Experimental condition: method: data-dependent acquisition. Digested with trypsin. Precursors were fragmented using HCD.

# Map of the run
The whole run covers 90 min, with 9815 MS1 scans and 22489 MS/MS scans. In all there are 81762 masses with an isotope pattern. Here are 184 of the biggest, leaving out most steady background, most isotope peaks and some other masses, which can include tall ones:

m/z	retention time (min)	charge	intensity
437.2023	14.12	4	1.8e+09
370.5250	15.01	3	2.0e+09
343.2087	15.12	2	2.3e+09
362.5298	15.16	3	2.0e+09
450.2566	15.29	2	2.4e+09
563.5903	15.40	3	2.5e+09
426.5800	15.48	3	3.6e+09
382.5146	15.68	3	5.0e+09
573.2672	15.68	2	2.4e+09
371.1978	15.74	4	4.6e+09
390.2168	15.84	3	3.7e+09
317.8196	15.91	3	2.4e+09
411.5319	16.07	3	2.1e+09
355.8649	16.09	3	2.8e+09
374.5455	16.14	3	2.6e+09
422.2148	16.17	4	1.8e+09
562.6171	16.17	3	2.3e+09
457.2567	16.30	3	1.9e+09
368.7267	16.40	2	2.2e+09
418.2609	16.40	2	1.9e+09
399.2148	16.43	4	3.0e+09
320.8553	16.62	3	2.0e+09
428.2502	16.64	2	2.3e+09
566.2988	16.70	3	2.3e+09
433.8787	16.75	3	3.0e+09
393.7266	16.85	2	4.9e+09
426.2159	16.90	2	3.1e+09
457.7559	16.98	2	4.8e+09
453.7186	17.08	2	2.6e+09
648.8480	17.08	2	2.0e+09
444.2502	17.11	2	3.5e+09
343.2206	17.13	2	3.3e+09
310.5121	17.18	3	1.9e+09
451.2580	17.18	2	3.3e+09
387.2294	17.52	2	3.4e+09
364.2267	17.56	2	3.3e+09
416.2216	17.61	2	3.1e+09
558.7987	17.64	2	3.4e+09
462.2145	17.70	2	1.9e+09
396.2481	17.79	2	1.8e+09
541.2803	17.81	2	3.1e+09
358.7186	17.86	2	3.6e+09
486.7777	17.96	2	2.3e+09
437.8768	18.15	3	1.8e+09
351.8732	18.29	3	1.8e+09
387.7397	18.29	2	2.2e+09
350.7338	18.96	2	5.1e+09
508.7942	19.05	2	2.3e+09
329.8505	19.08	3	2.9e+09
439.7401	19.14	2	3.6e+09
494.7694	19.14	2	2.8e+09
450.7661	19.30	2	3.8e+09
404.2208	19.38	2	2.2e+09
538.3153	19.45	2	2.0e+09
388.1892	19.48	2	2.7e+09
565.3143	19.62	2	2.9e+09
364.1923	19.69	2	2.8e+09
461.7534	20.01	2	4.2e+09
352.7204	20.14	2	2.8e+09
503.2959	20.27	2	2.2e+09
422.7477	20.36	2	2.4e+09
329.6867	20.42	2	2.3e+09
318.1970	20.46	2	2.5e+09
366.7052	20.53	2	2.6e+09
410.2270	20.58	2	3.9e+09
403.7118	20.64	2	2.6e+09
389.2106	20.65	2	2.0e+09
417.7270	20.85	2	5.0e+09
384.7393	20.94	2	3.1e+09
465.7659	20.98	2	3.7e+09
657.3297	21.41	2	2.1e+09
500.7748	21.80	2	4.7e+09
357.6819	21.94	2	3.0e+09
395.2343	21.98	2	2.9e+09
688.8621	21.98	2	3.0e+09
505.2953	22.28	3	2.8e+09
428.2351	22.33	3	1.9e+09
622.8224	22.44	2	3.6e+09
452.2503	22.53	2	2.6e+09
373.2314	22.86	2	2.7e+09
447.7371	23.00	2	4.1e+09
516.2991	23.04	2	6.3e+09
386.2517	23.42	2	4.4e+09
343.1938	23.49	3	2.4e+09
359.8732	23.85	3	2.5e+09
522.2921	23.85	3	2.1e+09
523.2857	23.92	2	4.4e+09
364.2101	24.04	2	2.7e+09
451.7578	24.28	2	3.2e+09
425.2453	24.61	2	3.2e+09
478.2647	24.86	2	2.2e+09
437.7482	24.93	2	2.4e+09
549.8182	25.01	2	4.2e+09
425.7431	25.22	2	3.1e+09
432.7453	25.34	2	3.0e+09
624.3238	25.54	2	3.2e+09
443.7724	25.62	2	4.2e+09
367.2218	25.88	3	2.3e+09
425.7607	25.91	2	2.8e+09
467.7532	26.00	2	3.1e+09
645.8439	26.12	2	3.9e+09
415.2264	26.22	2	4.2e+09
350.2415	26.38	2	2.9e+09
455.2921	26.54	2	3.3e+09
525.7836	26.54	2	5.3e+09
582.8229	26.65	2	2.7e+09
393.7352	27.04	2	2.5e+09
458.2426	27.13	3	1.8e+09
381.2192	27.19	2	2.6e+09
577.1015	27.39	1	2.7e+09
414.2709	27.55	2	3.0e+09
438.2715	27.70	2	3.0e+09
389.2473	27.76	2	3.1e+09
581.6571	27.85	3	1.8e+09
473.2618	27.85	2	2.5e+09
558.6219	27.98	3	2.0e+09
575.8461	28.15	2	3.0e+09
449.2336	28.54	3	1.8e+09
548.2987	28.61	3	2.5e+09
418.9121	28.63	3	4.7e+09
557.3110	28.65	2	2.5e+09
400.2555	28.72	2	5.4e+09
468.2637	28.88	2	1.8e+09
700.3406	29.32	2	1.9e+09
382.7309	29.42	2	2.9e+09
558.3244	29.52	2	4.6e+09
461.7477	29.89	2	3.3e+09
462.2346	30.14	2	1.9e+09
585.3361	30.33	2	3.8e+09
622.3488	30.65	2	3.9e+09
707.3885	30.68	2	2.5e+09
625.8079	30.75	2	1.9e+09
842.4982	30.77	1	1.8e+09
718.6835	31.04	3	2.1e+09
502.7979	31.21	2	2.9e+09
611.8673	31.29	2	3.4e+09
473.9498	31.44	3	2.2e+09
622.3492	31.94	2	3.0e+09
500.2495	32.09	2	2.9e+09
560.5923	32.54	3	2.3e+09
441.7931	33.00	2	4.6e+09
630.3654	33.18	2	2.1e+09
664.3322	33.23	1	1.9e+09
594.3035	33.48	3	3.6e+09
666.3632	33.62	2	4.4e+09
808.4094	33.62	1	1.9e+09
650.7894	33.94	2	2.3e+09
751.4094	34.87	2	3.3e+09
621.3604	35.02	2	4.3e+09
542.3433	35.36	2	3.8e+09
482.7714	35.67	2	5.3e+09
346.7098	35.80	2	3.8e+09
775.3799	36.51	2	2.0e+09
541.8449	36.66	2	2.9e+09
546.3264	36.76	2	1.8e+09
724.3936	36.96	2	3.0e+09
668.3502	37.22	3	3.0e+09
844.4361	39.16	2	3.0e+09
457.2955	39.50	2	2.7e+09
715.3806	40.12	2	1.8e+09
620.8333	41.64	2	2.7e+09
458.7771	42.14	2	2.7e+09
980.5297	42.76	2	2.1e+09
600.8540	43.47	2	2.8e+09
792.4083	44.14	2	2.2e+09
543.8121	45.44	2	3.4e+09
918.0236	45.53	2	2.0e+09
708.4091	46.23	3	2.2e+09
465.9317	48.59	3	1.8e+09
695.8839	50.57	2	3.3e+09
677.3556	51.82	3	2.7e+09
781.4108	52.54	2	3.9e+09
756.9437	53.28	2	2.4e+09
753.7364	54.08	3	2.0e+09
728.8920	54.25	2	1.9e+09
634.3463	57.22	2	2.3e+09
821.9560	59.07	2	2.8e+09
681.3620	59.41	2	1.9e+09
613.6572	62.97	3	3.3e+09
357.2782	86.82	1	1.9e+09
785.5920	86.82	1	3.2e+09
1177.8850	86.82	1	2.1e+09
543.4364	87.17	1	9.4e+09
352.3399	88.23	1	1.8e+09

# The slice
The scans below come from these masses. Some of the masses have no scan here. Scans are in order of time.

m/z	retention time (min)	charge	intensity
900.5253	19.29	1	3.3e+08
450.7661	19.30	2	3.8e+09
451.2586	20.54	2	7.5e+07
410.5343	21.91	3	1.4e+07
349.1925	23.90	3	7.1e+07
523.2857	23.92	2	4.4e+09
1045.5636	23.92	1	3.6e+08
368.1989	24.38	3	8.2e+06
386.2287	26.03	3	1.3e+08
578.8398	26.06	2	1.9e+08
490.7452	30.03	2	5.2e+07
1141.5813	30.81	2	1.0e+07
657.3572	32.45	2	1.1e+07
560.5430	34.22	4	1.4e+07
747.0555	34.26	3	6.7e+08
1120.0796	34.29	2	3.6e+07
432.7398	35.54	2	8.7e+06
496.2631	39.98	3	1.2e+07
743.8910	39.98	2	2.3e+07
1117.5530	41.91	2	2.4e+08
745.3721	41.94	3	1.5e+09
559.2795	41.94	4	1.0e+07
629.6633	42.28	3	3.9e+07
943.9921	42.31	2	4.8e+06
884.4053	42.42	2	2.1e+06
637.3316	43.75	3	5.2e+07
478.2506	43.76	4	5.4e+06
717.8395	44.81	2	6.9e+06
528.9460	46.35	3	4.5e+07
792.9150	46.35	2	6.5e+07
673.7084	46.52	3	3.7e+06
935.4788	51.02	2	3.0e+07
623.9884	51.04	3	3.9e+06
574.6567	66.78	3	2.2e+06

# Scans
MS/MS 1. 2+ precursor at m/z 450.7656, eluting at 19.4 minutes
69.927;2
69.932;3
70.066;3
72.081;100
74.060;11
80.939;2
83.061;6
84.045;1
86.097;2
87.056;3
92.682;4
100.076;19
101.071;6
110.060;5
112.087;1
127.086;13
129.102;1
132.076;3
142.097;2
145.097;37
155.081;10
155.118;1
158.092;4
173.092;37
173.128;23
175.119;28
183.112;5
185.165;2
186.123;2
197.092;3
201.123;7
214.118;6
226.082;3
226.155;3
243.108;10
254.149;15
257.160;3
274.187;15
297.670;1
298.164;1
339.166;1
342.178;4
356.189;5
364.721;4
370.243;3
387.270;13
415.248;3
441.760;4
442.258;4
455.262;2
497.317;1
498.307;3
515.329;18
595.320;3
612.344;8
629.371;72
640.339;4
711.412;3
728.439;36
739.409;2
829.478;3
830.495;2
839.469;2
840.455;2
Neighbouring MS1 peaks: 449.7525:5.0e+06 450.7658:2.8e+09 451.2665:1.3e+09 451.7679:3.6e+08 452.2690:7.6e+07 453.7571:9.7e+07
Suggested sequence: ATVNQLVR
How sure: almost certain
Fragment ions: 72.081 -> immonium V, 74.060 -> immonium T, 84.045 -> immonium Q-NH3, 86.097 -> immonium L/I, 87.056 -> immonium N, 101.071 -> immonium Q, 112.087 -> immonium R-NH3, 145.097 -> a2, 155.081 -> b2-H2O, 158.092 -> y1-NH3, 173.092 -> b2, 173.128 -> internal TV-CO, 175.119 -> y1, 183.112 -> internal TV-H2O, 186.123 -> internal VN-CO, 201.123 -> internal TV, 214.118 -> internal VN, 243.108 -> internal NQ, 254.149 -> b3-H2O, 257.160 -> y2-NH3, 274.187 -> y2, 342.178 -> internal VNQ, 356.189 -> internal NQL, 364.721 -> y6++, 370.243 -> y3-NH3, 387.270 -> y3, 415.248 -> y7++, 441.760 -> prec-H2O++, 455.262 -> internal VNQL, 497.317 -> y4-H2O, 498.307 -> y4-NH3, 515.329 -> y4, 612.344 -> y5-NH3, 629.371 -> y5, 711.412 -> y6-NH3, 728.439 -> y6

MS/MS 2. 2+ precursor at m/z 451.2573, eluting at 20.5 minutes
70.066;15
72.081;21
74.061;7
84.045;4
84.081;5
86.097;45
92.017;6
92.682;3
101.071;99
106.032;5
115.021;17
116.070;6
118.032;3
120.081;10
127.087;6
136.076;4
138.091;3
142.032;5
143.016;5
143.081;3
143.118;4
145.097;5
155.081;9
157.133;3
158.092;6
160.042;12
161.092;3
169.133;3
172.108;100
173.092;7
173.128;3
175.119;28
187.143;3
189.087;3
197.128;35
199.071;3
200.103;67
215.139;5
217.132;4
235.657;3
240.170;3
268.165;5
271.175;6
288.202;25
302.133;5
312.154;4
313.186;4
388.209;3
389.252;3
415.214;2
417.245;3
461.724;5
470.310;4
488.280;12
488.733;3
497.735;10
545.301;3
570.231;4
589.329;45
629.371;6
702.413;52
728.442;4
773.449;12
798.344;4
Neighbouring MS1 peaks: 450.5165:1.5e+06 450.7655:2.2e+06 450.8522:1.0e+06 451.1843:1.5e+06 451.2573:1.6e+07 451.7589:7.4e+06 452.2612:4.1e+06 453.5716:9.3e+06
Suggested sequence: [Carbamidomethyl]-AAITAEIR
How sure: highly likely
Fragment ions: 74.061 -> immonium T, 84.045 -> immonium E-H2O, 86.097 -> immonium L/I, 101.071 -> a1, 145.097 -> internal TA-CO, 155.081 -> internal TA-H2O, 158.092 -> y1-NH3, 172.108 -> a2, 173.092 -> internal TA, 175.119 -> y1, 187.143 -> internal IT-CO, 197.128 -> internal IT-H2O, 200.103 -> b2, 215.139 -> internal IT, 271.175 -> y2-NH3, 288.202 -> y2, 302.133 -> internal TAE, 313.186 -> b3, 417.245 -> y3, 488.280 -> y4, 589.329 -> y5, 702.413 -> y6, 773.449 -> y7

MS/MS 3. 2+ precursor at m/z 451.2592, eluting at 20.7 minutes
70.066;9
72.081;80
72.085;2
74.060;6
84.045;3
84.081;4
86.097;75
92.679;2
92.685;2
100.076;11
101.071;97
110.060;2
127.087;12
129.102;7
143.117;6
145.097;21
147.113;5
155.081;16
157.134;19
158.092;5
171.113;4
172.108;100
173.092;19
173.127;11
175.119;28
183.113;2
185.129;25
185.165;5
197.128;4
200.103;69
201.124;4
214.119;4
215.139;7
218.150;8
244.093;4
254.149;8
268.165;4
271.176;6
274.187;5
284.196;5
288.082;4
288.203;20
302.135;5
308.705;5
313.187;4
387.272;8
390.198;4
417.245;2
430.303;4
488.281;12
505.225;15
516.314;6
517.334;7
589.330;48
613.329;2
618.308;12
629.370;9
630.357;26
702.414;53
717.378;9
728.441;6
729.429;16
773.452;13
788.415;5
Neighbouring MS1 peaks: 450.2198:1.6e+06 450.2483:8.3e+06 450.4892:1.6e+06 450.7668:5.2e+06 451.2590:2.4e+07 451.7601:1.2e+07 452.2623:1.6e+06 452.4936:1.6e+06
Against scan 1, this peptide measures about 0.99 Da heavier. Shared peaks include scan 1's b2, y1, y2 and y3. Shifted by that mass: that scan's y4 to 516.314, y5 to 630.357, y6 to 729.429.
Suggested sequence: ATVNQ[Deamidated]LVR
How sure: highly likely
Fragment ions: 72.081 -> immonium V, 74.060 -> immonium T, 86.097 -> immonium L/I, 145.097 -> a2, 155.081 -> b2-H2O, 158.092 -> y1-NH3, 173.092 -> b2, 175.119 -> y1, 254.149 -> b3-H2O, 274.187 -> y2, 387.272 -> y3, 516.314 -> y4, 613.329 -> y5-NH3, 630.357 -> y5, 729.429 -> y6

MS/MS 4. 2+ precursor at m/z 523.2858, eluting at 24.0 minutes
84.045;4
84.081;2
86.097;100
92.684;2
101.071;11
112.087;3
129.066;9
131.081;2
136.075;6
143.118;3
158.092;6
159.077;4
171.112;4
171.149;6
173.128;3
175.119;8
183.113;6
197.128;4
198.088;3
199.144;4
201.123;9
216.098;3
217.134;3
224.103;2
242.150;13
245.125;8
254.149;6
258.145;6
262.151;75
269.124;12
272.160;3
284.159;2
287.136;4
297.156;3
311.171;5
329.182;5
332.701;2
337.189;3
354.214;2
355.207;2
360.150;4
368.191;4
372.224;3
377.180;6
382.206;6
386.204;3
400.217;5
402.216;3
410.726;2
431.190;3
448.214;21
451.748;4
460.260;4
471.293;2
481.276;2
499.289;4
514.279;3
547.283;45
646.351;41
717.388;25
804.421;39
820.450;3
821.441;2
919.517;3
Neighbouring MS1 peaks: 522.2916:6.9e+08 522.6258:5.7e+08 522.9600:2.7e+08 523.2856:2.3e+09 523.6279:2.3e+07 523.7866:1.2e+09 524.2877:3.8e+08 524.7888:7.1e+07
Suggested sequence: GALSAVVADSR
How sure: almost certain
Fragment ions: 86.097 -> immonium L/I, 101.071 -> a2, 112.087 -> immonium R-NH3, 129.066 -> b2, 131.081 -> internal SA-CO, 143.118 -> internal AV-CO, 158.092 -> y1-NH3, 159.077 -> internal SA, 171.112 -> internal AV, 171.149 -> internal VV-CO, 173.128 -> internal LS-CO, 175.119 -> y1, 183.113 -> internal LS-H2O, 199.144 -> internal VV, 201.123 -> internal LS, 242.150 -> b3, 245.125 -> y2-NH3, 254.149 -> internal ALS-H2O, 258.145 -> internal SAV, 262.151 -> y2, 272.160 -> internal ALS, 311.171 -> b4-H2O, 329.182 -> b4, 360.150 -> y3-NH3, 372.224 -> a5, 377.180 -> y3, 382.206 -> b5-H2O, 400.217 -> b5, 431.190 -> y4-NH3, 448.214 -> y4, 471.293 -> a6, 481.276 -> b6-H2O, 499.289 -> b6, 514.279 -> prec-H2O++, 547.283 -> y5, 646.351 -> y6, 717.388 -> y7, 804.421 -> y8

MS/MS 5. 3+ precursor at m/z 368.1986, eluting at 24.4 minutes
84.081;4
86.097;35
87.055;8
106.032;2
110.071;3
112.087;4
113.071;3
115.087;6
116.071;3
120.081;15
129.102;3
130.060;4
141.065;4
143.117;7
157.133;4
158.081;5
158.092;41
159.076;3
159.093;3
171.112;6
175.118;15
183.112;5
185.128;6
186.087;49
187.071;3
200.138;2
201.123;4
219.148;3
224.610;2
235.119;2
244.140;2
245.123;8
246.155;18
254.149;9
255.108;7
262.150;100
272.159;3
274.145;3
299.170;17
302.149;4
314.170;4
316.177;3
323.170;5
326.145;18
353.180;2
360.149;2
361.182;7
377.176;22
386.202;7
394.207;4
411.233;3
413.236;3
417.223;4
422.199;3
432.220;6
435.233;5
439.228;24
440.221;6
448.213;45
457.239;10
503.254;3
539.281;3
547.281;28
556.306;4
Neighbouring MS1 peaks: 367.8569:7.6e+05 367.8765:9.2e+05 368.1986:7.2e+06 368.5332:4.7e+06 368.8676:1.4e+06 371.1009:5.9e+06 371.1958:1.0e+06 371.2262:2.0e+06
Against scan 4, the neutral mass is about 57.02 Da heavier. The peaks in common include that scan's y1, y2, y3, y4 and y5. Moved by the same mass: that scan's b2 to 186.087, b3 to 299.170, b4 to 386.202, b5 to 457.239, b6 to 556.306.
Suggested sequence: [Carbamidomethyl]-GALSAVVADSR
How sure: more likely than not
Fragment ions: 86.097 -> immonium L/I, 87.055 -> a1, 112.087 -> immonium R-NH3, 141.065 -> internal SA-H2O, 143.117 -> internal AV-CO, 157.133 -> internal AL-CO, 158.092 -> a2, 159.076 -> internal SA, 159.093 -> a2 iso1, 171.112 -> internal AV, 175.118 -> y1, 183.112 -> internal LS-H2O, 185.128 -> internal AL, 186.087 -> b2, 187.071 -> internal AD, 201.123 -> internal LS, 224.610 -> y4++, 244.140 -> y2-H2O, 245.123 -> y2-NH3, 254.149 -> internal ALS-H2O, 262.150 -> y2, 272.159 -> internal ALS, 274.145 -> y5++, 299.170 -> b3, 360.149 -> y3-NH3, 377.176 -> y3, 386.202 -> b4, 439.228 -> b5-H2O, 448.213 -> y4, 457.239 -> b5, 547.281 -> y5, 556.306 -> b6

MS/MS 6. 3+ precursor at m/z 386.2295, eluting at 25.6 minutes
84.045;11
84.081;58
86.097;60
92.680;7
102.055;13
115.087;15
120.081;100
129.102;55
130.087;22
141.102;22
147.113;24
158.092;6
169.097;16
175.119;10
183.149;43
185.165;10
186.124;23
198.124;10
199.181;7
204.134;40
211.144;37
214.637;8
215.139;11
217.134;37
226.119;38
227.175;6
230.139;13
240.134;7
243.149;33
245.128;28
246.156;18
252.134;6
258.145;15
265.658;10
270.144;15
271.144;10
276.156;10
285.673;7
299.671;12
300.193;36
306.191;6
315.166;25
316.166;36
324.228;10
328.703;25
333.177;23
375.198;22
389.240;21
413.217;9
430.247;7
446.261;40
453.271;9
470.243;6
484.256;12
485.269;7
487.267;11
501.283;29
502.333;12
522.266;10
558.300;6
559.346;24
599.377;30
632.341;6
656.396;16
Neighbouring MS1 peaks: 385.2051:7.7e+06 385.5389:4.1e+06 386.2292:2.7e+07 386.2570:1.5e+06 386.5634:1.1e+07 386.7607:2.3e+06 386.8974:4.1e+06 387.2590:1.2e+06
Suggested sequence: GKPFAPLLE[Carbamidomethyl]K
How sure: more likely than not
Fragment ions: 84.081 -> immonium K-NH3, 86.097 -> immonium L/I, 120.081 -> immonium F, 129.102 -> y1-H2O, 130.087 -> y1-NH3, 147.113 -> y1, 169.097 -> b2-NH3, 186.124 -> b2, 299.671 -> b6++, 315.166 -> y2-H2O, 316.166 -> internal PFA, 324.228 -> internal PLL, 328.703 -> y5++, 333.177 -> y2, 413.217 -> b4-NH3, 430.247 -> b4, 446.261 -> y3, 484.256 -> b5-NH3, 501.283 -> b5, 559.346 -> y4, 656.396 -> y5

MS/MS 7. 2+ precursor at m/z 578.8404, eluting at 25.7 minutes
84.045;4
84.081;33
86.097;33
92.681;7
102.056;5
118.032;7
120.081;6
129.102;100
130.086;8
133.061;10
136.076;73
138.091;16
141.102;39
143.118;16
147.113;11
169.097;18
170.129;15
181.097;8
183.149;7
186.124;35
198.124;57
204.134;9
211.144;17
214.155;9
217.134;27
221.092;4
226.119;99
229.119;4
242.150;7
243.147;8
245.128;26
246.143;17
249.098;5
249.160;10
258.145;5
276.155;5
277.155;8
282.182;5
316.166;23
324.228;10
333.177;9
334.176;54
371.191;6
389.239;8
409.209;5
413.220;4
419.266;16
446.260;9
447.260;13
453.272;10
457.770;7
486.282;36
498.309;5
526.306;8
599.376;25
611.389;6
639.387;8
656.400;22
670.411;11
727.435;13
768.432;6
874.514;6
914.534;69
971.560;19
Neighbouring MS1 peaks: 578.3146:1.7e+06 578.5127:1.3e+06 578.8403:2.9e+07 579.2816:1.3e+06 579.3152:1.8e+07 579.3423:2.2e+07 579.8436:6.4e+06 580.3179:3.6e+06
Suggested sequence: GKPFAPLLE[Carbamidomethyl]K
How sure: less likely
Lower-ranked matches: [Carbamidomethyl]-GKPFAPLLEK - less likely; GK[Carbamidomethyl]PFAPLLEK - less likely
Same sequence; the site is what is uncertain.
Fragment ions, taking the likeliest candidate: 84.081 -> immonium K-NH3, 86.097 -> immonium L/I, 120.081 -> immonium F, 129.102 -> y1-H2O, 130.086 -> y1-NH3, 147.113 -> y1, 169.097 -> b2-NH3, 186.124 -> b2, 333.177 -> y2, 413.220 -> b4-NH3, 446.260 -> y3, 486.282 -> y8++, 656.400 -> y5, 727.435 -> y6, 971.560 -> y8

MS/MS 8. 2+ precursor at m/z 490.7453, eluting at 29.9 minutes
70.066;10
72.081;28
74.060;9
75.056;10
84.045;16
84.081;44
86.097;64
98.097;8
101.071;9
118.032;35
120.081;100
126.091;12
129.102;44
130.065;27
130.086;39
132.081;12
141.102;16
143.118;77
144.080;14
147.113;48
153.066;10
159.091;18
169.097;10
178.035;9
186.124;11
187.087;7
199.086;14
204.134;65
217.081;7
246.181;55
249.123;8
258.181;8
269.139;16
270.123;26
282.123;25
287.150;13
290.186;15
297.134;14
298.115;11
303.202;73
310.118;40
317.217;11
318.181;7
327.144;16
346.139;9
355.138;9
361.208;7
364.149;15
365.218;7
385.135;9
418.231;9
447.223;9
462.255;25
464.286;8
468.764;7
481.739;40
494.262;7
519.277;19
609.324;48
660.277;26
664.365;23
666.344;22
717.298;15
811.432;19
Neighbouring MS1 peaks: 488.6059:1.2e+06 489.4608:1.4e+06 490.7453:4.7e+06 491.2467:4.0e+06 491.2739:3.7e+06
Suggested sequence: QWFTD[Carbamidomethyl]VK
How sure: about even
Lower-ranked matches: [Carbamidomethyl]-QWFTDVK - less likely
Same sequence; the site is what is uncertain.
Fragment ions, taking the likeliest candidate: 72.081 -> immonium V, 74.060 -> immonium T, 84.045 -> immonium Q-NH3, 84.081 -> immonium K-NH3, 101.071 -> a1, 120.081 -> immonium F, 129.102 -> y1-H2O, 130.086 -> y1-NH3, 147.113 -> y1, 159.091 -> immonium W, 246.181 -> y2, 287.150 -> a2, 297.134 -> b2-H2O, 298.115 -> b2-NH3, 418.231 -> y3, 481.739 -> prec-H2O++, 519.277 -> y4, 666.344 -> y5, 717.298 -> b5-H2O

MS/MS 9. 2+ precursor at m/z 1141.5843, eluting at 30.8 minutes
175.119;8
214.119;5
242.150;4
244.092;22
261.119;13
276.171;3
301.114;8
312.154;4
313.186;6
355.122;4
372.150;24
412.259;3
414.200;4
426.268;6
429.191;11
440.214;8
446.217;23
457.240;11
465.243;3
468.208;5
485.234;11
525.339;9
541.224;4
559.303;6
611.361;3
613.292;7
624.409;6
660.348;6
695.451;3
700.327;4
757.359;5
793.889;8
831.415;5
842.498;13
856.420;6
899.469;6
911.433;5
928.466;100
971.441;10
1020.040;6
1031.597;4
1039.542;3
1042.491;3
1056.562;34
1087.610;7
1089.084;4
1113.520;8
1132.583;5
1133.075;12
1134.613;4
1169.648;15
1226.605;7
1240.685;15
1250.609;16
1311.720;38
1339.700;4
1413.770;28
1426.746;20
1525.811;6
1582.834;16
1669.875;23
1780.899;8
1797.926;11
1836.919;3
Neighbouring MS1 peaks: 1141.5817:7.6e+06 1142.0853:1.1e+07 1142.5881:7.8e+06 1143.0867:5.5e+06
Suggested sequence: no reliable match

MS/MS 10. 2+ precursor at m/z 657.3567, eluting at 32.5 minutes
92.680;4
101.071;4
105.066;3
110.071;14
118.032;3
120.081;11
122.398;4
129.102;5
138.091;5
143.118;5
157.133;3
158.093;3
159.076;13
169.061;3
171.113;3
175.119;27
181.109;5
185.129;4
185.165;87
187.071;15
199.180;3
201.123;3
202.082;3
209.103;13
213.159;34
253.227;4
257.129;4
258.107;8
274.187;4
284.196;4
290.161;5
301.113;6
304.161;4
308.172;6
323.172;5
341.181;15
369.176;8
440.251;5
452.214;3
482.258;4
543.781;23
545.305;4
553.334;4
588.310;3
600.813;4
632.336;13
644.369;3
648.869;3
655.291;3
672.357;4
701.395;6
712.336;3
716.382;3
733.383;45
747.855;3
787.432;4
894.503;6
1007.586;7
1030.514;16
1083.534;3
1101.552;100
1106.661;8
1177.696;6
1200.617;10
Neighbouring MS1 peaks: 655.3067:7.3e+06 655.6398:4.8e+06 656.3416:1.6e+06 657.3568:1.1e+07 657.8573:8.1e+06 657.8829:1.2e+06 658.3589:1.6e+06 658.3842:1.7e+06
Suggested sequence: LVAD[Dehydrated]SITSQLER
How sure: more likely than not
Lower-ranked matches: LVADS[Dehydrated]ITSQLER - less likely
Same sequence; the site is what is uncertain.
Fragment ions, taking the likeliest candidate: 101.071 -> immonium Q, 143.118 -> internal VA-CO, 158.093 -> y1-NH3, 169.061 -> internal AD[Dehydrated], 171.113 -> internal VA, 175.119 -> y1, 185.165 -> a2, 201.123 -> internal SI, 213.159 -> b2, 284.196 -> b3, 304.161 -> y2, 369.176 -> internal AD[Dehydrated]SI, 545.305 -> y4, 600.813 -> y11++, 632.336 -> y5, 733.383 -> y6, 1030.514 -> y9, 1083.534 -> y10-H2O, 1101.552 -> y10, 1200.617 -> y11

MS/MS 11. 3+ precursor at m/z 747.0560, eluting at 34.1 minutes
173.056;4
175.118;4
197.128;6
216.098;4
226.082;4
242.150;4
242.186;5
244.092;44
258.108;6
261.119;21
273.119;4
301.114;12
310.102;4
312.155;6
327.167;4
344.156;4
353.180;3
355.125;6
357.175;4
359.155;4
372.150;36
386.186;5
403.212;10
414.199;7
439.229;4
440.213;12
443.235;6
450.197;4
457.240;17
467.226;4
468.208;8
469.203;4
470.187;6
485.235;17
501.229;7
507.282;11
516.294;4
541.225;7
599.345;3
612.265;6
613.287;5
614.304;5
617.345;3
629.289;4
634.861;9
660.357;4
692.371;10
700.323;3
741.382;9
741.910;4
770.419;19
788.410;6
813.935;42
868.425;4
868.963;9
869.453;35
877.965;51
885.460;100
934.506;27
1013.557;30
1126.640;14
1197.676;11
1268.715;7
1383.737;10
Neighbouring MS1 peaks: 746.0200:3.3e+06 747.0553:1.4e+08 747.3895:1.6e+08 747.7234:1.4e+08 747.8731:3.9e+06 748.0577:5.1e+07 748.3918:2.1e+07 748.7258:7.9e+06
Suggested sequence: AGDQIQSGVDAAIKPGNTLPMR
How sure: almost certain
Fragment ions: 173.056 -> internal GD, 175.118 -> y1, 216.098 -> a3, 226.082 -> b3-H2O, 242.150 -> internal QI, 242.186 -> internal IK, 244.092 -> b3, 258.108 -> internal DAA, 273.119 -> internal QSG, 301.114 -> internal GDQ, 344.156 -> a4, 355.125 -> b4-NH3, 357.175 -> internal DQI, 359.155 -> internal SGVD, 372.150 -> b4, 386.186 -> y3-NH3, 403.212 -> y3, 414.199 -> internal GDQI, 443.235 -> y8++, 457.240 -> a5, 467.226 -> b5-H2O, 468.208 -> b5-NH3, 485.235 -> b5, 507.282 -> y9++, 516.294 -> y4, 599.345 -> y11++, 617.345 -> y5, 634.861 -> y12++, 692.371 -> y13++, 700.323 -> b7, 741.382 -> prec-NH3+++, 741.910 -> y14++, 770.419 -> y15++, 788.410 -> y7, 813.935 -> y16++, 868.963 -> y17-H2O++, 869.453 -> y17-NH3++, 877.965 -> y17++, 885.460 -> y8, 934.506 -> y18++, 1013.557 -> y9, 1126.640 -> y10, 1197.676 -> y11, 1268.715 -> y12, 1383.737 -> y13

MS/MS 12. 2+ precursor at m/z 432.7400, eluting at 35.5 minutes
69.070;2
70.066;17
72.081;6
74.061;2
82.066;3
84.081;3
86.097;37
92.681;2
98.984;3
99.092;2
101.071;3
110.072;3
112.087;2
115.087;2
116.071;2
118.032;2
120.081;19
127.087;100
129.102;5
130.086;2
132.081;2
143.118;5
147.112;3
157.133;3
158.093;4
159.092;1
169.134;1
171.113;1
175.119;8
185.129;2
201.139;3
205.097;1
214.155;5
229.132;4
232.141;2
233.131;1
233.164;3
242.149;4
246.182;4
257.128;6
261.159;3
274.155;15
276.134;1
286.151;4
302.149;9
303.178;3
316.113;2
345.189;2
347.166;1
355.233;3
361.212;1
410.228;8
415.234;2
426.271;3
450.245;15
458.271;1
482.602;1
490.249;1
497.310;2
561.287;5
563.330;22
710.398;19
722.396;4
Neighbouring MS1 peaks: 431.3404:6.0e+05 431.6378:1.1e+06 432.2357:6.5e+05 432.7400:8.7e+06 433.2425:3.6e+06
Suggested sequence: FGLPFGAR
How sure: more likely than not
Fragment ions: 70.066 -> immonium P, 86.097 -> immonium L/I, 112.087 -> immonium R-NH3, 120.081 -> immonium F, 158.093 -> y1-NH3, 175.119 -> y1, 205.097 -> b2, 229.132 -> y2-NH3, 274.155 -> y5++, 276.134 -> internal FGA, 286.151 -> y3-NH3, 302.149 -> internal PFG, 303.178 -> y3, 415.234 -> b4, 450.245 -> y4

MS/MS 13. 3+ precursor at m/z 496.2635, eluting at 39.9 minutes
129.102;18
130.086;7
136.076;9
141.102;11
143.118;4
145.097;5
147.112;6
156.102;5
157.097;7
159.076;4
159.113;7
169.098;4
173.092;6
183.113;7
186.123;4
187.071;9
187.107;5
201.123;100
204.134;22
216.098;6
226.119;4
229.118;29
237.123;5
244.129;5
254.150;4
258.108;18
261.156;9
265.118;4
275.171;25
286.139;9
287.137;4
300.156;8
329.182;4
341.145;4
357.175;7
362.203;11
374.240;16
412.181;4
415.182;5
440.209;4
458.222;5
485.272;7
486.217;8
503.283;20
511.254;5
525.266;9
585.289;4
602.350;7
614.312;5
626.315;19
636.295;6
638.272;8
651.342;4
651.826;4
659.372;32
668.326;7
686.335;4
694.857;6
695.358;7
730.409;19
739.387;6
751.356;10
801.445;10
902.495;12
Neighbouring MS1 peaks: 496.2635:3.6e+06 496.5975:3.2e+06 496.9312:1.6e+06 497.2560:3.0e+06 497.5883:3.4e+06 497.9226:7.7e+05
Suggested sequence: DIADAVTAAGVEVAK[Carbamidomethyl]
How sure: more likely than not
Fragment ions: 129.102 -> internal GV-CO, 145.097 -> internal TA-CO, 157.097 -> internal GV, 159.076 -> internal AD-CO, 173.092 -> internal TA, 186.123 -> y1-H2O, 187.071 -> internal AD, 187.107 -> y1-NH3, 201.123 -> a2, 204.134 -> y1, 226.119 -> internal TAA-H2O, 229.118 -> b2, 244.129 -> internal TAA, 258.108 -> internal ADA, 275.171 -> y2, 286.139 -> internal DAV, 300.156 -> b3, 357.175 -> internal ADAV, 374.240 -> y3, 415.182 -> b4, 458.222 -> a5, 485.272 -> y4-H2O, 486.217 -> b5, 503.283 -> y4, 585.289 -> b6, 602.350 -> y5, 659.372 -> y6, 668.326 -> b7-H2O, 686.335 -> b7, 730.409 -> y7, 801.445 -> y8, 902.495 -> y9

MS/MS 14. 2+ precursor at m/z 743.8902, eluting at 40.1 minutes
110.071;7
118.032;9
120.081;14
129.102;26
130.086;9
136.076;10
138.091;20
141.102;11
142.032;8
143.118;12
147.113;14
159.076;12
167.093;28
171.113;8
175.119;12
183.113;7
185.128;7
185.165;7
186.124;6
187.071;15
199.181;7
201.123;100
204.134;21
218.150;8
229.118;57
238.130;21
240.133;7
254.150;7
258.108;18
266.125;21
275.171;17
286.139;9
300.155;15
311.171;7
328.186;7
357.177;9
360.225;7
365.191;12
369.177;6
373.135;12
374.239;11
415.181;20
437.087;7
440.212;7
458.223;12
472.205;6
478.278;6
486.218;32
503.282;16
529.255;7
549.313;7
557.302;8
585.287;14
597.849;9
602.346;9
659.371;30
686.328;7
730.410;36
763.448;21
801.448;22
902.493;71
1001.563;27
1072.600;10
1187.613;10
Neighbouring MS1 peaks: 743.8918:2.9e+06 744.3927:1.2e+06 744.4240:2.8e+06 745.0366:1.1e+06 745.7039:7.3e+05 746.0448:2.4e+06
Suggested sequence: DIADAVTAAGVE[Carbamidomethyl]VAK
How sure: less likely
Lower-ranked matches: DIADAVTAAGVEVAK[Carbamidomethyl] - less likely
Same sequence; the site is what is uncertain.
Fragment ions, taking the likeliest candidate: 129.102 -> y1-H2O, 130.086 -> y1-NH3, 143.118 -> internal AV-CO, 147.113 -> y1, 159.076 -> internal AD-CO, 171.113 -> internal AV, 185.128 -> internal IA, 187.071 -> internal AD, 201.123 -> a2, 218.150 -> y2, 229.118 -> b2, 258.108 -> internal ADA, 286.139 -> internal VE[Carbamidomethyl], 300.155 -> b3, 357.177 -> internal E[Carbamidomethyl]VA, 415.181 -> b4, 458.223 -> a5, 486.218 -> b5, 503.282 -> y4, 585.287 -> b6, 602.346 -> y5, 659.371 -> y6, 686.328 -> b7, 730.410 -> y7, 801.448 -> y8, 902.493 -> y9, 1001.563 -> y10, 1072.600 -> y11

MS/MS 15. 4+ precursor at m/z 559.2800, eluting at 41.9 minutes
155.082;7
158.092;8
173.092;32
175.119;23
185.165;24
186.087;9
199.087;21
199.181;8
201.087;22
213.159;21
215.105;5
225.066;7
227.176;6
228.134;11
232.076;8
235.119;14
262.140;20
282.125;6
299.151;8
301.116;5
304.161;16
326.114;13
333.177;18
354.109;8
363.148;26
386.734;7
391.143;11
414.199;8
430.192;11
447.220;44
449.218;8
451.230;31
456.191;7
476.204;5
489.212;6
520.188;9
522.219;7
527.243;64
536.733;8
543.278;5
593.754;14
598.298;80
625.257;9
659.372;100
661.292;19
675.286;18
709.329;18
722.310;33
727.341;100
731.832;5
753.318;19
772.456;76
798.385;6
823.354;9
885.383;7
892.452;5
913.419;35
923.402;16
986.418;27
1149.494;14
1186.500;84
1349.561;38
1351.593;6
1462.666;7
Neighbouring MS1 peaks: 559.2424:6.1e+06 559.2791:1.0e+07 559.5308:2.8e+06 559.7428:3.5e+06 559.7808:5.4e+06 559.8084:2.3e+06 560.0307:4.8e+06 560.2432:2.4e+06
Suggested sequence: AEYTPHVDTGDYIIVLNADK
How sure: almost certain
Fragment ions: 158.092 -> internal NA-CO, 173.092 -> a2, 185.165 -> internal IV-CO, 186.087 -> internal NA, 199.181 -> internal II-CO, 201.087 -> b2, 213.159 -> internal IV, 215.105 -> y4-H2O++, 227.176 -> internal II, 228.134 -> internal LN, 235.119 -> internal PH, 262.140 -> y2, 301.116 -> internal NAD, 333.177 -> y3, 386.734 -> y7++, 414.199 -> internal LNAD, 430.192 -> y4-NH3, 447.220 -> y4, 449.218 -> internal PHVD, 543.278 -> y5-NH3, 593.754 -> b11++, 659.372 -> y6, 675.286 -> b12++, 731.832 -> b13++, 772.456 -> y7, 798.385 -> b7, 1186.500 -> b11, 1349.561 -> b12

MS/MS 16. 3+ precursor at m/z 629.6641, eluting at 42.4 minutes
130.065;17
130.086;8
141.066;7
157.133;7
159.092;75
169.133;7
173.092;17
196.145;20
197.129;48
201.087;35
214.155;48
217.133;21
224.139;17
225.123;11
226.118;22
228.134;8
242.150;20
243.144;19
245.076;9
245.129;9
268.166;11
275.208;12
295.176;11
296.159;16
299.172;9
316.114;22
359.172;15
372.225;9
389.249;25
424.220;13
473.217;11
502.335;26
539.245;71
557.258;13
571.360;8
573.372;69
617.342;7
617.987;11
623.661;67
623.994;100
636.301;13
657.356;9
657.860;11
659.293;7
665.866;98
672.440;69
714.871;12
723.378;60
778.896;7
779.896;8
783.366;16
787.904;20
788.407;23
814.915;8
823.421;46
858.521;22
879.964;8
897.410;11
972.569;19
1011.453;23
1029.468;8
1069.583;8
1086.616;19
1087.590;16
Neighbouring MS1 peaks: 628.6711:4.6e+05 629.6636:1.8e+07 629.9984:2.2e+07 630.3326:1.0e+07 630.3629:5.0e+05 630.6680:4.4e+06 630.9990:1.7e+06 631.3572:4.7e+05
Suggested sequence: QLAEDPFNNWVALNKK
How sure: almost certain
Fragment ions: 130.086 -> y1-NH3, 159.092 -> immonium W, 173.092 -> internal AE-CO, 201.087 -> internal AE, 214.155 -> a2, 217.133 -> internal PF-CO, 224.139 -> b2-H2O, 225.123 -> b2-NH3, 228.134 -> internal LN, 242.150 -> b2, 243.144 -> internal NK, 245.076 -> internal ED, 245.129 -> internal PF, 275.208 -> y2, 295.176 -> b3-H2O, 296.159 -> b3-NH3, 299.172 -> internal ALN, 316.114 -> internal AED, 359.172 -> internal PFN, 372.225 -> y3-NH3, 389.249 -> y3, 424.220 -> b4-H2O, 473.217 -> internal PFNN, 502.335 -> y4, 539.245 -> b5-H2O, 557.258 -> b5, 573.372 -> y5, 617.342 -> y10++, 623.661 -> prec-H2O+++, 623.994 -> prec-NH3+++, 636.301 -> b6-H2O, 657.356 -> y11-NH3++, 657.860 -> y11-NH3++ iso1, 659.293 -> internal PFNNW, 665.866 -> y11++, 672.440 -> y6, 714.871 -> y12-NH3++, 723.378 -> y12++, 778.896 -> y13-H2O++, 783.366 -> b7-H2O, 787.904 -> y13++, 788.407 -> y13++ iso1, 814.915 -> y14-NH3++, 823.421 -> y14++, 858.521 -> y7, 879.964 -> y15++, 897.410 -> b8-H2O, 972.569 -> y8, 1011.453 -> b9-H2O, 1029.468 -> b9, 1069.583 -> y9-NH3, 1086.616 -> y9

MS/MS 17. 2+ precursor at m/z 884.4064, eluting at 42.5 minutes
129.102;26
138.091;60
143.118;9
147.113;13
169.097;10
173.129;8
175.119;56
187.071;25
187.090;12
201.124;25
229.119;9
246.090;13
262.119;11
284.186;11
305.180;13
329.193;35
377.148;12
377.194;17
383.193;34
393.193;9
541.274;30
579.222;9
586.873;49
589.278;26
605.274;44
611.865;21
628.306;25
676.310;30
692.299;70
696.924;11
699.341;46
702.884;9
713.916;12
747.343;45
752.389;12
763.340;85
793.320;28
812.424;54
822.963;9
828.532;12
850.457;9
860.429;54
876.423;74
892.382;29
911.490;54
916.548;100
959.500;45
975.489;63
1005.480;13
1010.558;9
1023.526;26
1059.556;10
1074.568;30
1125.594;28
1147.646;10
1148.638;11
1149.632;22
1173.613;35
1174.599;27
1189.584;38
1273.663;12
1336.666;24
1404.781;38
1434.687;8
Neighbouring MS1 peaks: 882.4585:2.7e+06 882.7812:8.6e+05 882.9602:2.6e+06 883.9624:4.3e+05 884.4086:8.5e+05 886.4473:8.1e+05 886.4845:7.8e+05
Suggested sequence: GEMNFDVVIASPDAM[Oxidation]R
How sure: almost certain
Fragment ions: 175.119 -> y1, 187.071 -> b2, 329.193 -> y3-CH4SO, 377.148 -> internal NFD, 393.193 -> y3, 541.274 -> y5-CH4SO, 579.222 -> b5, 605.274 -> y5, 628.306 -> y6-CH4SO, 692.299 -> y6, 699.341 -> y7-CH4SO, 763.340 -> y7, 793.320 -> b7, 812.424 -> y8-CH4SO, 876.423 -> y8, 892.382 -> b8, 911.490 -> y9-CH4SO, 975.489 -> y9, 1005.480 -> b9, 1010.558 -> y10-CH4SO, 1074.568 -> y10, 1125.594 -> y11-CH4SO, 1189.584 -> y11, 1336.666 -> y12

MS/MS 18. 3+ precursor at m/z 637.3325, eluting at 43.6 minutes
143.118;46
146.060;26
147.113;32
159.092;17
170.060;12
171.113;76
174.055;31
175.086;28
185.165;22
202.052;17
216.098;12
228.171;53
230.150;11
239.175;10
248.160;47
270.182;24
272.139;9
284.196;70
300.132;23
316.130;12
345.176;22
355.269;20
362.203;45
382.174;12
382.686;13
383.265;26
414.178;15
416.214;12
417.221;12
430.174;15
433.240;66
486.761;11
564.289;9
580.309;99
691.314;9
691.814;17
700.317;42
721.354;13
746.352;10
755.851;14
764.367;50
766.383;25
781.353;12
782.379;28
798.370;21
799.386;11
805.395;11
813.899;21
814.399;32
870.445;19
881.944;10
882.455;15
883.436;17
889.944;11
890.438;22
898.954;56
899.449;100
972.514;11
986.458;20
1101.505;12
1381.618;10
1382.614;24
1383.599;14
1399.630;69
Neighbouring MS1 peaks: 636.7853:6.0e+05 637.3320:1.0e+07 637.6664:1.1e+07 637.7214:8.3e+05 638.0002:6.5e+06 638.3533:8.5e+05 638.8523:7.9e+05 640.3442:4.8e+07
Suggested sequence: LGIVKPW[Dioxidation]NSTWYANTK
How sure: highly likely
Fragment ions: 143.118 -> a2, 147.113 -> y1, 159.092 -> immonium W, 171.113 -> b2, 216.098 -> internal NT, 228.171 -> internal VK, 230.150 -> y2-H2O, 248.160 -> y2, 270.182 -> internal GIV, 284.196 -> b3, 316.130 -> internal PW[Dioxidation], 345.176 -> y3-NH3, 355.269 -> a4, 362.203 -> y3, 382.686 -> y6-H2O++, 383.265 -> b4, 416.214 -> y4-NH3, 430.174 -> internal PW[Dioxidation]N, 433.240 -> y4, 691.314 -> y11-H2O++, 700.317 -> y11++, 755.851 -> y12-NH3++, 764.367 -> y12++, 766.383 -> b13-NH3++, 782.379 -> y6, 813.899 -> y13++, 814.399 -> y13++ iso1, 870.445 -> y14++, 883.436 -> y7, 889.944 -> y15-H2O++, 890.438 -> y15-NH3++, 898.954 -> y15++, 899.449 -> y15++ iso1, 1381.618 -> y11-H2O, 1399.630 -> y11

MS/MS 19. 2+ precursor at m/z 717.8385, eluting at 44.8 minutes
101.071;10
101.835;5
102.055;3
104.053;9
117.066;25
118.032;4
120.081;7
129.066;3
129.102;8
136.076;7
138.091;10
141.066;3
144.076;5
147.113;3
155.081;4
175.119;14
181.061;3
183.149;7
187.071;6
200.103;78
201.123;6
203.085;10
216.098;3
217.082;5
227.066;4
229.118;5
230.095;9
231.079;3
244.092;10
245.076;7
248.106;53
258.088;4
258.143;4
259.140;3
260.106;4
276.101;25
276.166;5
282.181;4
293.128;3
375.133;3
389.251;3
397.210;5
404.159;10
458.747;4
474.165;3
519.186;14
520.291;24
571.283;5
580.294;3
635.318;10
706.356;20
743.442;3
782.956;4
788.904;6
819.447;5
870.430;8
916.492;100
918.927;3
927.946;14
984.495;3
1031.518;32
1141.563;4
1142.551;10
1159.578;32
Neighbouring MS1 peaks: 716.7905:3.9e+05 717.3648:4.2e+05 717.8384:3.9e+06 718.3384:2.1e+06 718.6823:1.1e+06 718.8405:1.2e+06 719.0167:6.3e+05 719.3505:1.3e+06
Suggested sequence: [Carbamidomethyl]-SMQDPIADMLTR
How sure: less likely
Lower-ranked matches: SM[Carbamidomethyl]QDPIADMLTR - less likely
Same sequence; the site is what is uncertain.
Fragment ions, taking the likeliest candidate: 101.071 -> immonium Q, 104.053 -> immonium M, 117.066 -> a1, 175.119 -> y1, 187.071 -> internal AD, 216.098 -> internal QD-CO, 244.092 -> internal QD, 248.106 -> a2, 258.088 -> b2-H2O, 259.140 -> y2-NH3, 260.106 -> internal MQ, 276.101 -> b2, 276.166 -> y2, 282.181 -> internal PIA, 375.133 -> internal MQD, 389.251 -> y3, 397.210 -> internal DPIA, 404.159 -> b3, 458.747 -> y8++, 519.186 -> b4, 520.291 -> y4, 571.283 -> y10-H2O++, 580.294 -> y10++, 635.318 -> y5, 706.356 -> y6, 819.447 -> y7, 916.492 -> y8, 1031.518 -> y9, 1141.563 -> y10-H2O, 1142.551 -> y10-NH3, 1159.578 -> y10

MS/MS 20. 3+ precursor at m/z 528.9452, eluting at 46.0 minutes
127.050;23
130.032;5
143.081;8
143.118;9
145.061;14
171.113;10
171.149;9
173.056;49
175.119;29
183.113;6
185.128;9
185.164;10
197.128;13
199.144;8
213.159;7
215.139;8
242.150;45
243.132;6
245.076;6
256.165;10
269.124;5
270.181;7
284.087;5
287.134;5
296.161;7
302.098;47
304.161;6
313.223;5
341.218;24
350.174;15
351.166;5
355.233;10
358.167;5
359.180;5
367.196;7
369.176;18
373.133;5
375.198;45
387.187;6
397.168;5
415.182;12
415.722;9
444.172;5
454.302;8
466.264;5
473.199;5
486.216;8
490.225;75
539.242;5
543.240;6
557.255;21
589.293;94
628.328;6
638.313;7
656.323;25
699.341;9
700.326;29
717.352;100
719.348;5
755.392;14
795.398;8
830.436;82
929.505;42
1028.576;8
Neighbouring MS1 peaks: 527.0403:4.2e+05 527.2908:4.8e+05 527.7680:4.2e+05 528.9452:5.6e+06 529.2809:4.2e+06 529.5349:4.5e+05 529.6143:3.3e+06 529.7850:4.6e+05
Suggested sequence: GDEIAAVVLQVDAER
How sure: almost certain
Fragment ions: 143.081 -> internal AA, 143.118 -> internal AV-CO, 145.061 -> a2, 171.113 -> internal AV, 171.149 -> internal VV-CO, 173.056 -> b2, 175.119 -> y1, 185.128 -> internal IA, 185.164 -> internal VL-CO, 199.144 -> internal VV, 213.159 -> internal VL, 215.139 -> internal EI-CO, 242.150 -> internal LQ, 243.132 -> internal EI, 245.076 -> internal DE, 256.165 -> internal IAA, 270.181 -> internal AVV, 284.087 -> b3-H2O, 287.134 -> y2-NH3, 302.098 -> b3, 304.161 -> y2, 341.218 -> internal VLQ, 350.174 -> y6-H2O++, 355.233 -> internal IAAV, 359.180 -> y6++, 375.198 -> y3, 387.187 -> a4, 397.168 -> b4-H2O, 415.182 -> b4, 415.722 -> y7++, 473.199 -> y4-NH3, 486.216 -> b5, 490.225 -> y4, 539.242 -> b6-H2O, 557.255 -> b6, 589.293 -> y5, 628.328 -> a7, 638.313 -> b7-H2O, 656.323 -> b7, 699.341 -> y6-H2O, 700.326 -> y6-NH3, 717.352 -> y6, 755.392 -> b8, 830.436 -> y7, 929.505 -> y8, 1028.576 -> y9

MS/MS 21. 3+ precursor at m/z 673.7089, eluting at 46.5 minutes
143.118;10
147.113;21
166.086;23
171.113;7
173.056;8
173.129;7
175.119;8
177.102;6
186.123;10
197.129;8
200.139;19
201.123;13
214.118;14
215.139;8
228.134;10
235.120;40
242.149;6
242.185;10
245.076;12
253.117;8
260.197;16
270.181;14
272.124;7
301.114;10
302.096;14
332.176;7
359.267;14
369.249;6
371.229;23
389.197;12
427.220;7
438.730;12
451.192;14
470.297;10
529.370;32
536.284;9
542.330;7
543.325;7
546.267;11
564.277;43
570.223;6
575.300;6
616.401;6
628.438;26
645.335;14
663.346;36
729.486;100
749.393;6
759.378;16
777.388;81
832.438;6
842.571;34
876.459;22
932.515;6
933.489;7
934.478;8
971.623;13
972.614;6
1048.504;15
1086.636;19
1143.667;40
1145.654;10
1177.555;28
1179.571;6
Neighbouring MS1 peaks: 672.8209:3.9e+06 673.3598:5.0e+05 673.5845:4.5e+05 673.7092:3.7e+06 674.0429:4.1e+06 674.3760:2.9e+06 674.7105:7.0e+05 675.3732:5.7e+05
Suggested sequence: HPSEIVNVGDEITVK[Acetyl]VLK
How sure: highly likely
Fragment ions: 143.118 -> immonium K(ac), 147.113 -> y1, 173.056 -> internal GD, 173.129 -> internal TV-CO, 186.123 -> internal VN-CO, 197.129 -> internal IT-H2O, 201.123 -> internal TV, 214.118 -> internal VN, 215.139 -> internal IT, 235.120 -> b2, 242.185 -> y2-H2O, 245.076 -> internal DE, 260.197 -> y2, 270.181 -> internal VK[Acetyl], 272.124 -> internal VGD, 302.096 -> internal GDE, 332.176 -> b6++, 359.267 -> y3, 369.249 -> internal VK[Acetyl]V, 371.229 -> internal TVK[Acetyl], 389.197 -> b7++, 427.220 -> internal PSEI, 438.730 -> b8++, 451.192 -> b4, 470.297 -> internal TVK[Acetyl]V, 529.370 -> y4, 536.284 -> a5, 546.267 -> b5-H2O, 564.277 -> b5, 628.438 -> y5, 645.335 -> b6-H2O, 663.346 -> b6, 729.486 -> y6, 749.393 -> a7, 759.378 -> b7-H2O, 777.388 -> b7, 842.571 -> y7, 876.459 -> b8, 932.515 -> y17-H2O++, 933.489 -> b9, 971.623 -> y8, 1048.504 -> b10, 1086.636 -> y9, 1143.667 -> y10, 1177.555 -> b11

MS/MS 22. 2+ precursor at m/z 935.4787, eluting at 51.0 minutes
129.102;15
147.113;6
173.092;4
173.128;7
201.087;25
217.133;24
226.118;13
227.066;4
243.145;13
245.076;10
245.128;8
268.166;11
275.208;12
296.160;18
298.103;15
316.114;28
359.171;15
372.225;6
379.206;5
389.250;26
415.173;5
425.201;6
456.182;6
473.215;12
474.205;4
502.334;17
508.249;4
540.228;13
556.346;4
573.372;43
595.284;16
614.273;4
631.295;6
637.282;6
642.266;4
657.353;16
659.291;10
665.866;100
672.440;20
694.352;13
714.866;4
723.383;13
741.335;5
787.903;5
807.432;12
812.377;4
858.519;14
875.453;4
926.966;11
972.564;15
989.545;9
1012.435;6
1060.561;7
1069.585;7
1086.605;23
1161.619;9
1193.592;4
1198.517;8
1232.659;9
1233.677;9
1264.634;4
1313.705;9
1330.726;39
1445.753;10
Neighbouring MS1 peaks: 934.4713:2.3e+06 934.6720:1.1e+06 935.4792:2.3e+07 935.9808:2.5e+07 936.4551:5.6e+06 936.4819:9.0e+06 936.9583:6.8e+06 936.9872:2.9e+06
Compared with scan 16, this peptide measures about 17.03 Da lighter. Recurring here: that scan's y5, y6, y7, y8, y9, y11++, y12++ and y13++. Moved by the same mass: that scan's b5 to 540.228, b9 to 1012.435.
Suggested sequence: [Gln->pyro-Glu]-QLAEDPFNNWVALNKK
How sure: almost certain
Fragment ions: 129.102 -> y1-H2O, 147.113 -> y1, 173.092 -> internal AE-CO, 201.087 -> internal AE, 217.133 -> internal PF-CO, 227.066 -> internal ED-H2O, 243.145 -> internal NK, 245.076 -> internal ED, 245.128 -> internal PF, 268.166 -> a3, 275.208 -> y2, 296.160 -> b3, 298.103 -> internal AED-H2O, 316.114 -> internal AED, 359.171 -> internal PFN, 372.225 -> y3-NH3, 389.250 -> y3, 415.173 -> internal NNW, 425.201 -> b4, 473.215 -> internal PFNN, 502.334 -> y4, 540.228 -> b5, 556.346 -> y5-NH3, 573.372 -> y5, 637.282 -> b6, 657.353 -> y11-NH3++, 659.291 -> internal PFNNW, 665.866 -> y11++, 672.440 -> y6, 714.866 -> y12-NH3++, 723.383 -> y12++, 787.903 -> y13++, 858.519 -> y7, 926.966 -> prec-NH3++, 972.564 -> y8, 1012.435 -> b9, 1069.585 -> y9-NH3, 1086.605 -> y9, 1198.517 -> b10, 1233.677 -> y10, 1313.705 -> y11-NH3, 1330.726 -> y11, 1445.753 -> y12

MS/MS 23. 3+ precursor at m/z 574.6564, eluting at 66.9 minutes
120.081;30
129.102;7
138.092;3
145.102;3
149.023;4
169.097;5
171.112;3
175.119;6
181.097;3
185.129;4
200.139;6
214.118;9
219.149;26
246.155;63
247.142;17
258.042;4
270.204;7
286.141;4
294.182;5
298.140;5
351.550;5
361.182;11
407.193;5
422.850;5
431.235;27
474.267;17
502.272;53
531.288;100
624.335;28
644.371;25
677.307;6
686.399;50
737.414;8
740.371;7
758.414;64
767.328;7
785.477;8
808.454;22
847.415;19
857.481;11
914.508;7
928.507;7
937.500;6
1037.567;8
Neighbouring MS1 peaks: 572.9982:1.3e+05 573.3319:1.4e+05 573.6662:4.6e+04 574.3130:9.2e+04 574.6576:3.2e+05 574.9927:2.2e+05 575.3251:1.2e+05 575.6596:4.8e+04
Suggested sequence: AE[Dehydrated]LEAKLAEVLAAANAR
How sure: about even
Lower-ranked matches: AELE[Dehydrated]AKLAEVLAAANAR - about even
Same sequence; the site is what is uncertain.
Fragment ions, taking the likeliest candidate: 175.119 -> y1, 214.118 -> internal AAA, 246.155 -> y2, 407.193 -> b4-H2O, 431.235 -> y4, 502.272 -> y5, 624.335 -> b6, 686.399 -> y7, 737.414 -> b7, 808.454 -> b8, 914.508 -> y9, 937.500 -> b9

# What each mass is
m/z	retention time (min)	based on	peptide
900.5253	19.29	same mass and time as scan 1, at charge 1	ATVNQLVR
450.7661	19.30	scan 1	ATVNQLVR
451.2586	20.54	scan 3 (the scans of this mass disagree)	ATVNQ[Deamidated]LVR
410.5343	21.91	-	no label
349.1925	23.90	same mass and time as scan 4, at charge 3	GALSAVVADSR
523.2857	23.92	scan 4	GALSAVVADSR
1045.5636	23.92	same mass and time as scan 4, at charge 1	GALSAVVADSR
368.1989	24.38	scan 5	[Carbamidomethyl]-GALSAVVADSR (uncertain)
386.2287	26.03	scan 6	GKPFAPLLE[Carbamidomethyl]K (uncertain)
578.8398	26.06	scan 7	GKPFAPLLE[Carbamidomethyl]K (only a guess)
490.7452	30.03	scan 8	QWFTD[Carbamidomethyl]VK (only a guess)
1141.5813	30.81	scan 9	no label
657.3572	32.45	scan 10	LVAD[Dehydrated]SITSQLER (site uncertain)
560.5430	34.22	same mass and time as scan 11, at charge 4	AGDQIQSGVDAAIKPGNTLPMR
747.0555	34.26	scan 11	AGDQIQSGVDAAIKPGNTLPMR
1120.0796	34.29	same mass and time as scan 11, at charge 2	AGDQIQSGVDAAIKPGNTLPMR
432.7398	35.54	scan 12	FGLPFGAR (uncertain)
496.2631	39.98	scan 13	DIADAVTAAGVEVAK[Carbamidomethyl] (uncertain)
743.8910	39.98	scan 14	DIADAVTAAGVE[Carbamidomethyl]VAK (only a guess)
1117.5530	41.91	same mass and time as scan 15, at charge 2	AEYTPHVDTGDYIIVLNADK
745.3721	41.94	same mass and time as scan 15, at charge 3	AEYTPHVDTGDYIIVLNADK
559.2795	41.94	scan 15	AEYTPHVDTGDYIIVLNADK
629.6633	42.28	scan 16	QLAEDPFNNWVALNKK
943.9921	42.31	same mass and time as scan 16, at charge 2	QLAEDPFNNWVALNKK
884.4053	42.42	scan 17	GEMNFDVVIASPDAM[Oxidation]R
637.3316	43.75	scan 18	LGIVKPW[Dioxidation]NSTWYANTK
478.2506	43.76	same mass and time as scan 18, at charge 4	LGIVKPW[Dioxidation]NSTWYANTK
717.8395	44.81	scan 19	[Carbamidomethyl]-SMQDPIADMLTR (only a guess)
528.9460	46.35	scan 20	GDEIAAVVLQVDAER
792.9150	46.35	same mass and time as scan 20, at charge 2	GDEIAAVVLQVDAER
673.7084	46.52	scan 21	HPSEIVNVGDEITVK[Acetyl]VLK
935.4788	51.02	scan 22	[Gln->pyro-Glu]-QLAEDPFNNWVALNKK
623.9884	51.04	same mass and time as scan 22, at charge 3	[Gln->pyro-Glu]-QLAEDPFNNWVALNKK
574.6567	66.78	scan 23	AE[Dehydrated]LEAKLAEVLAAANAR (site uncertain)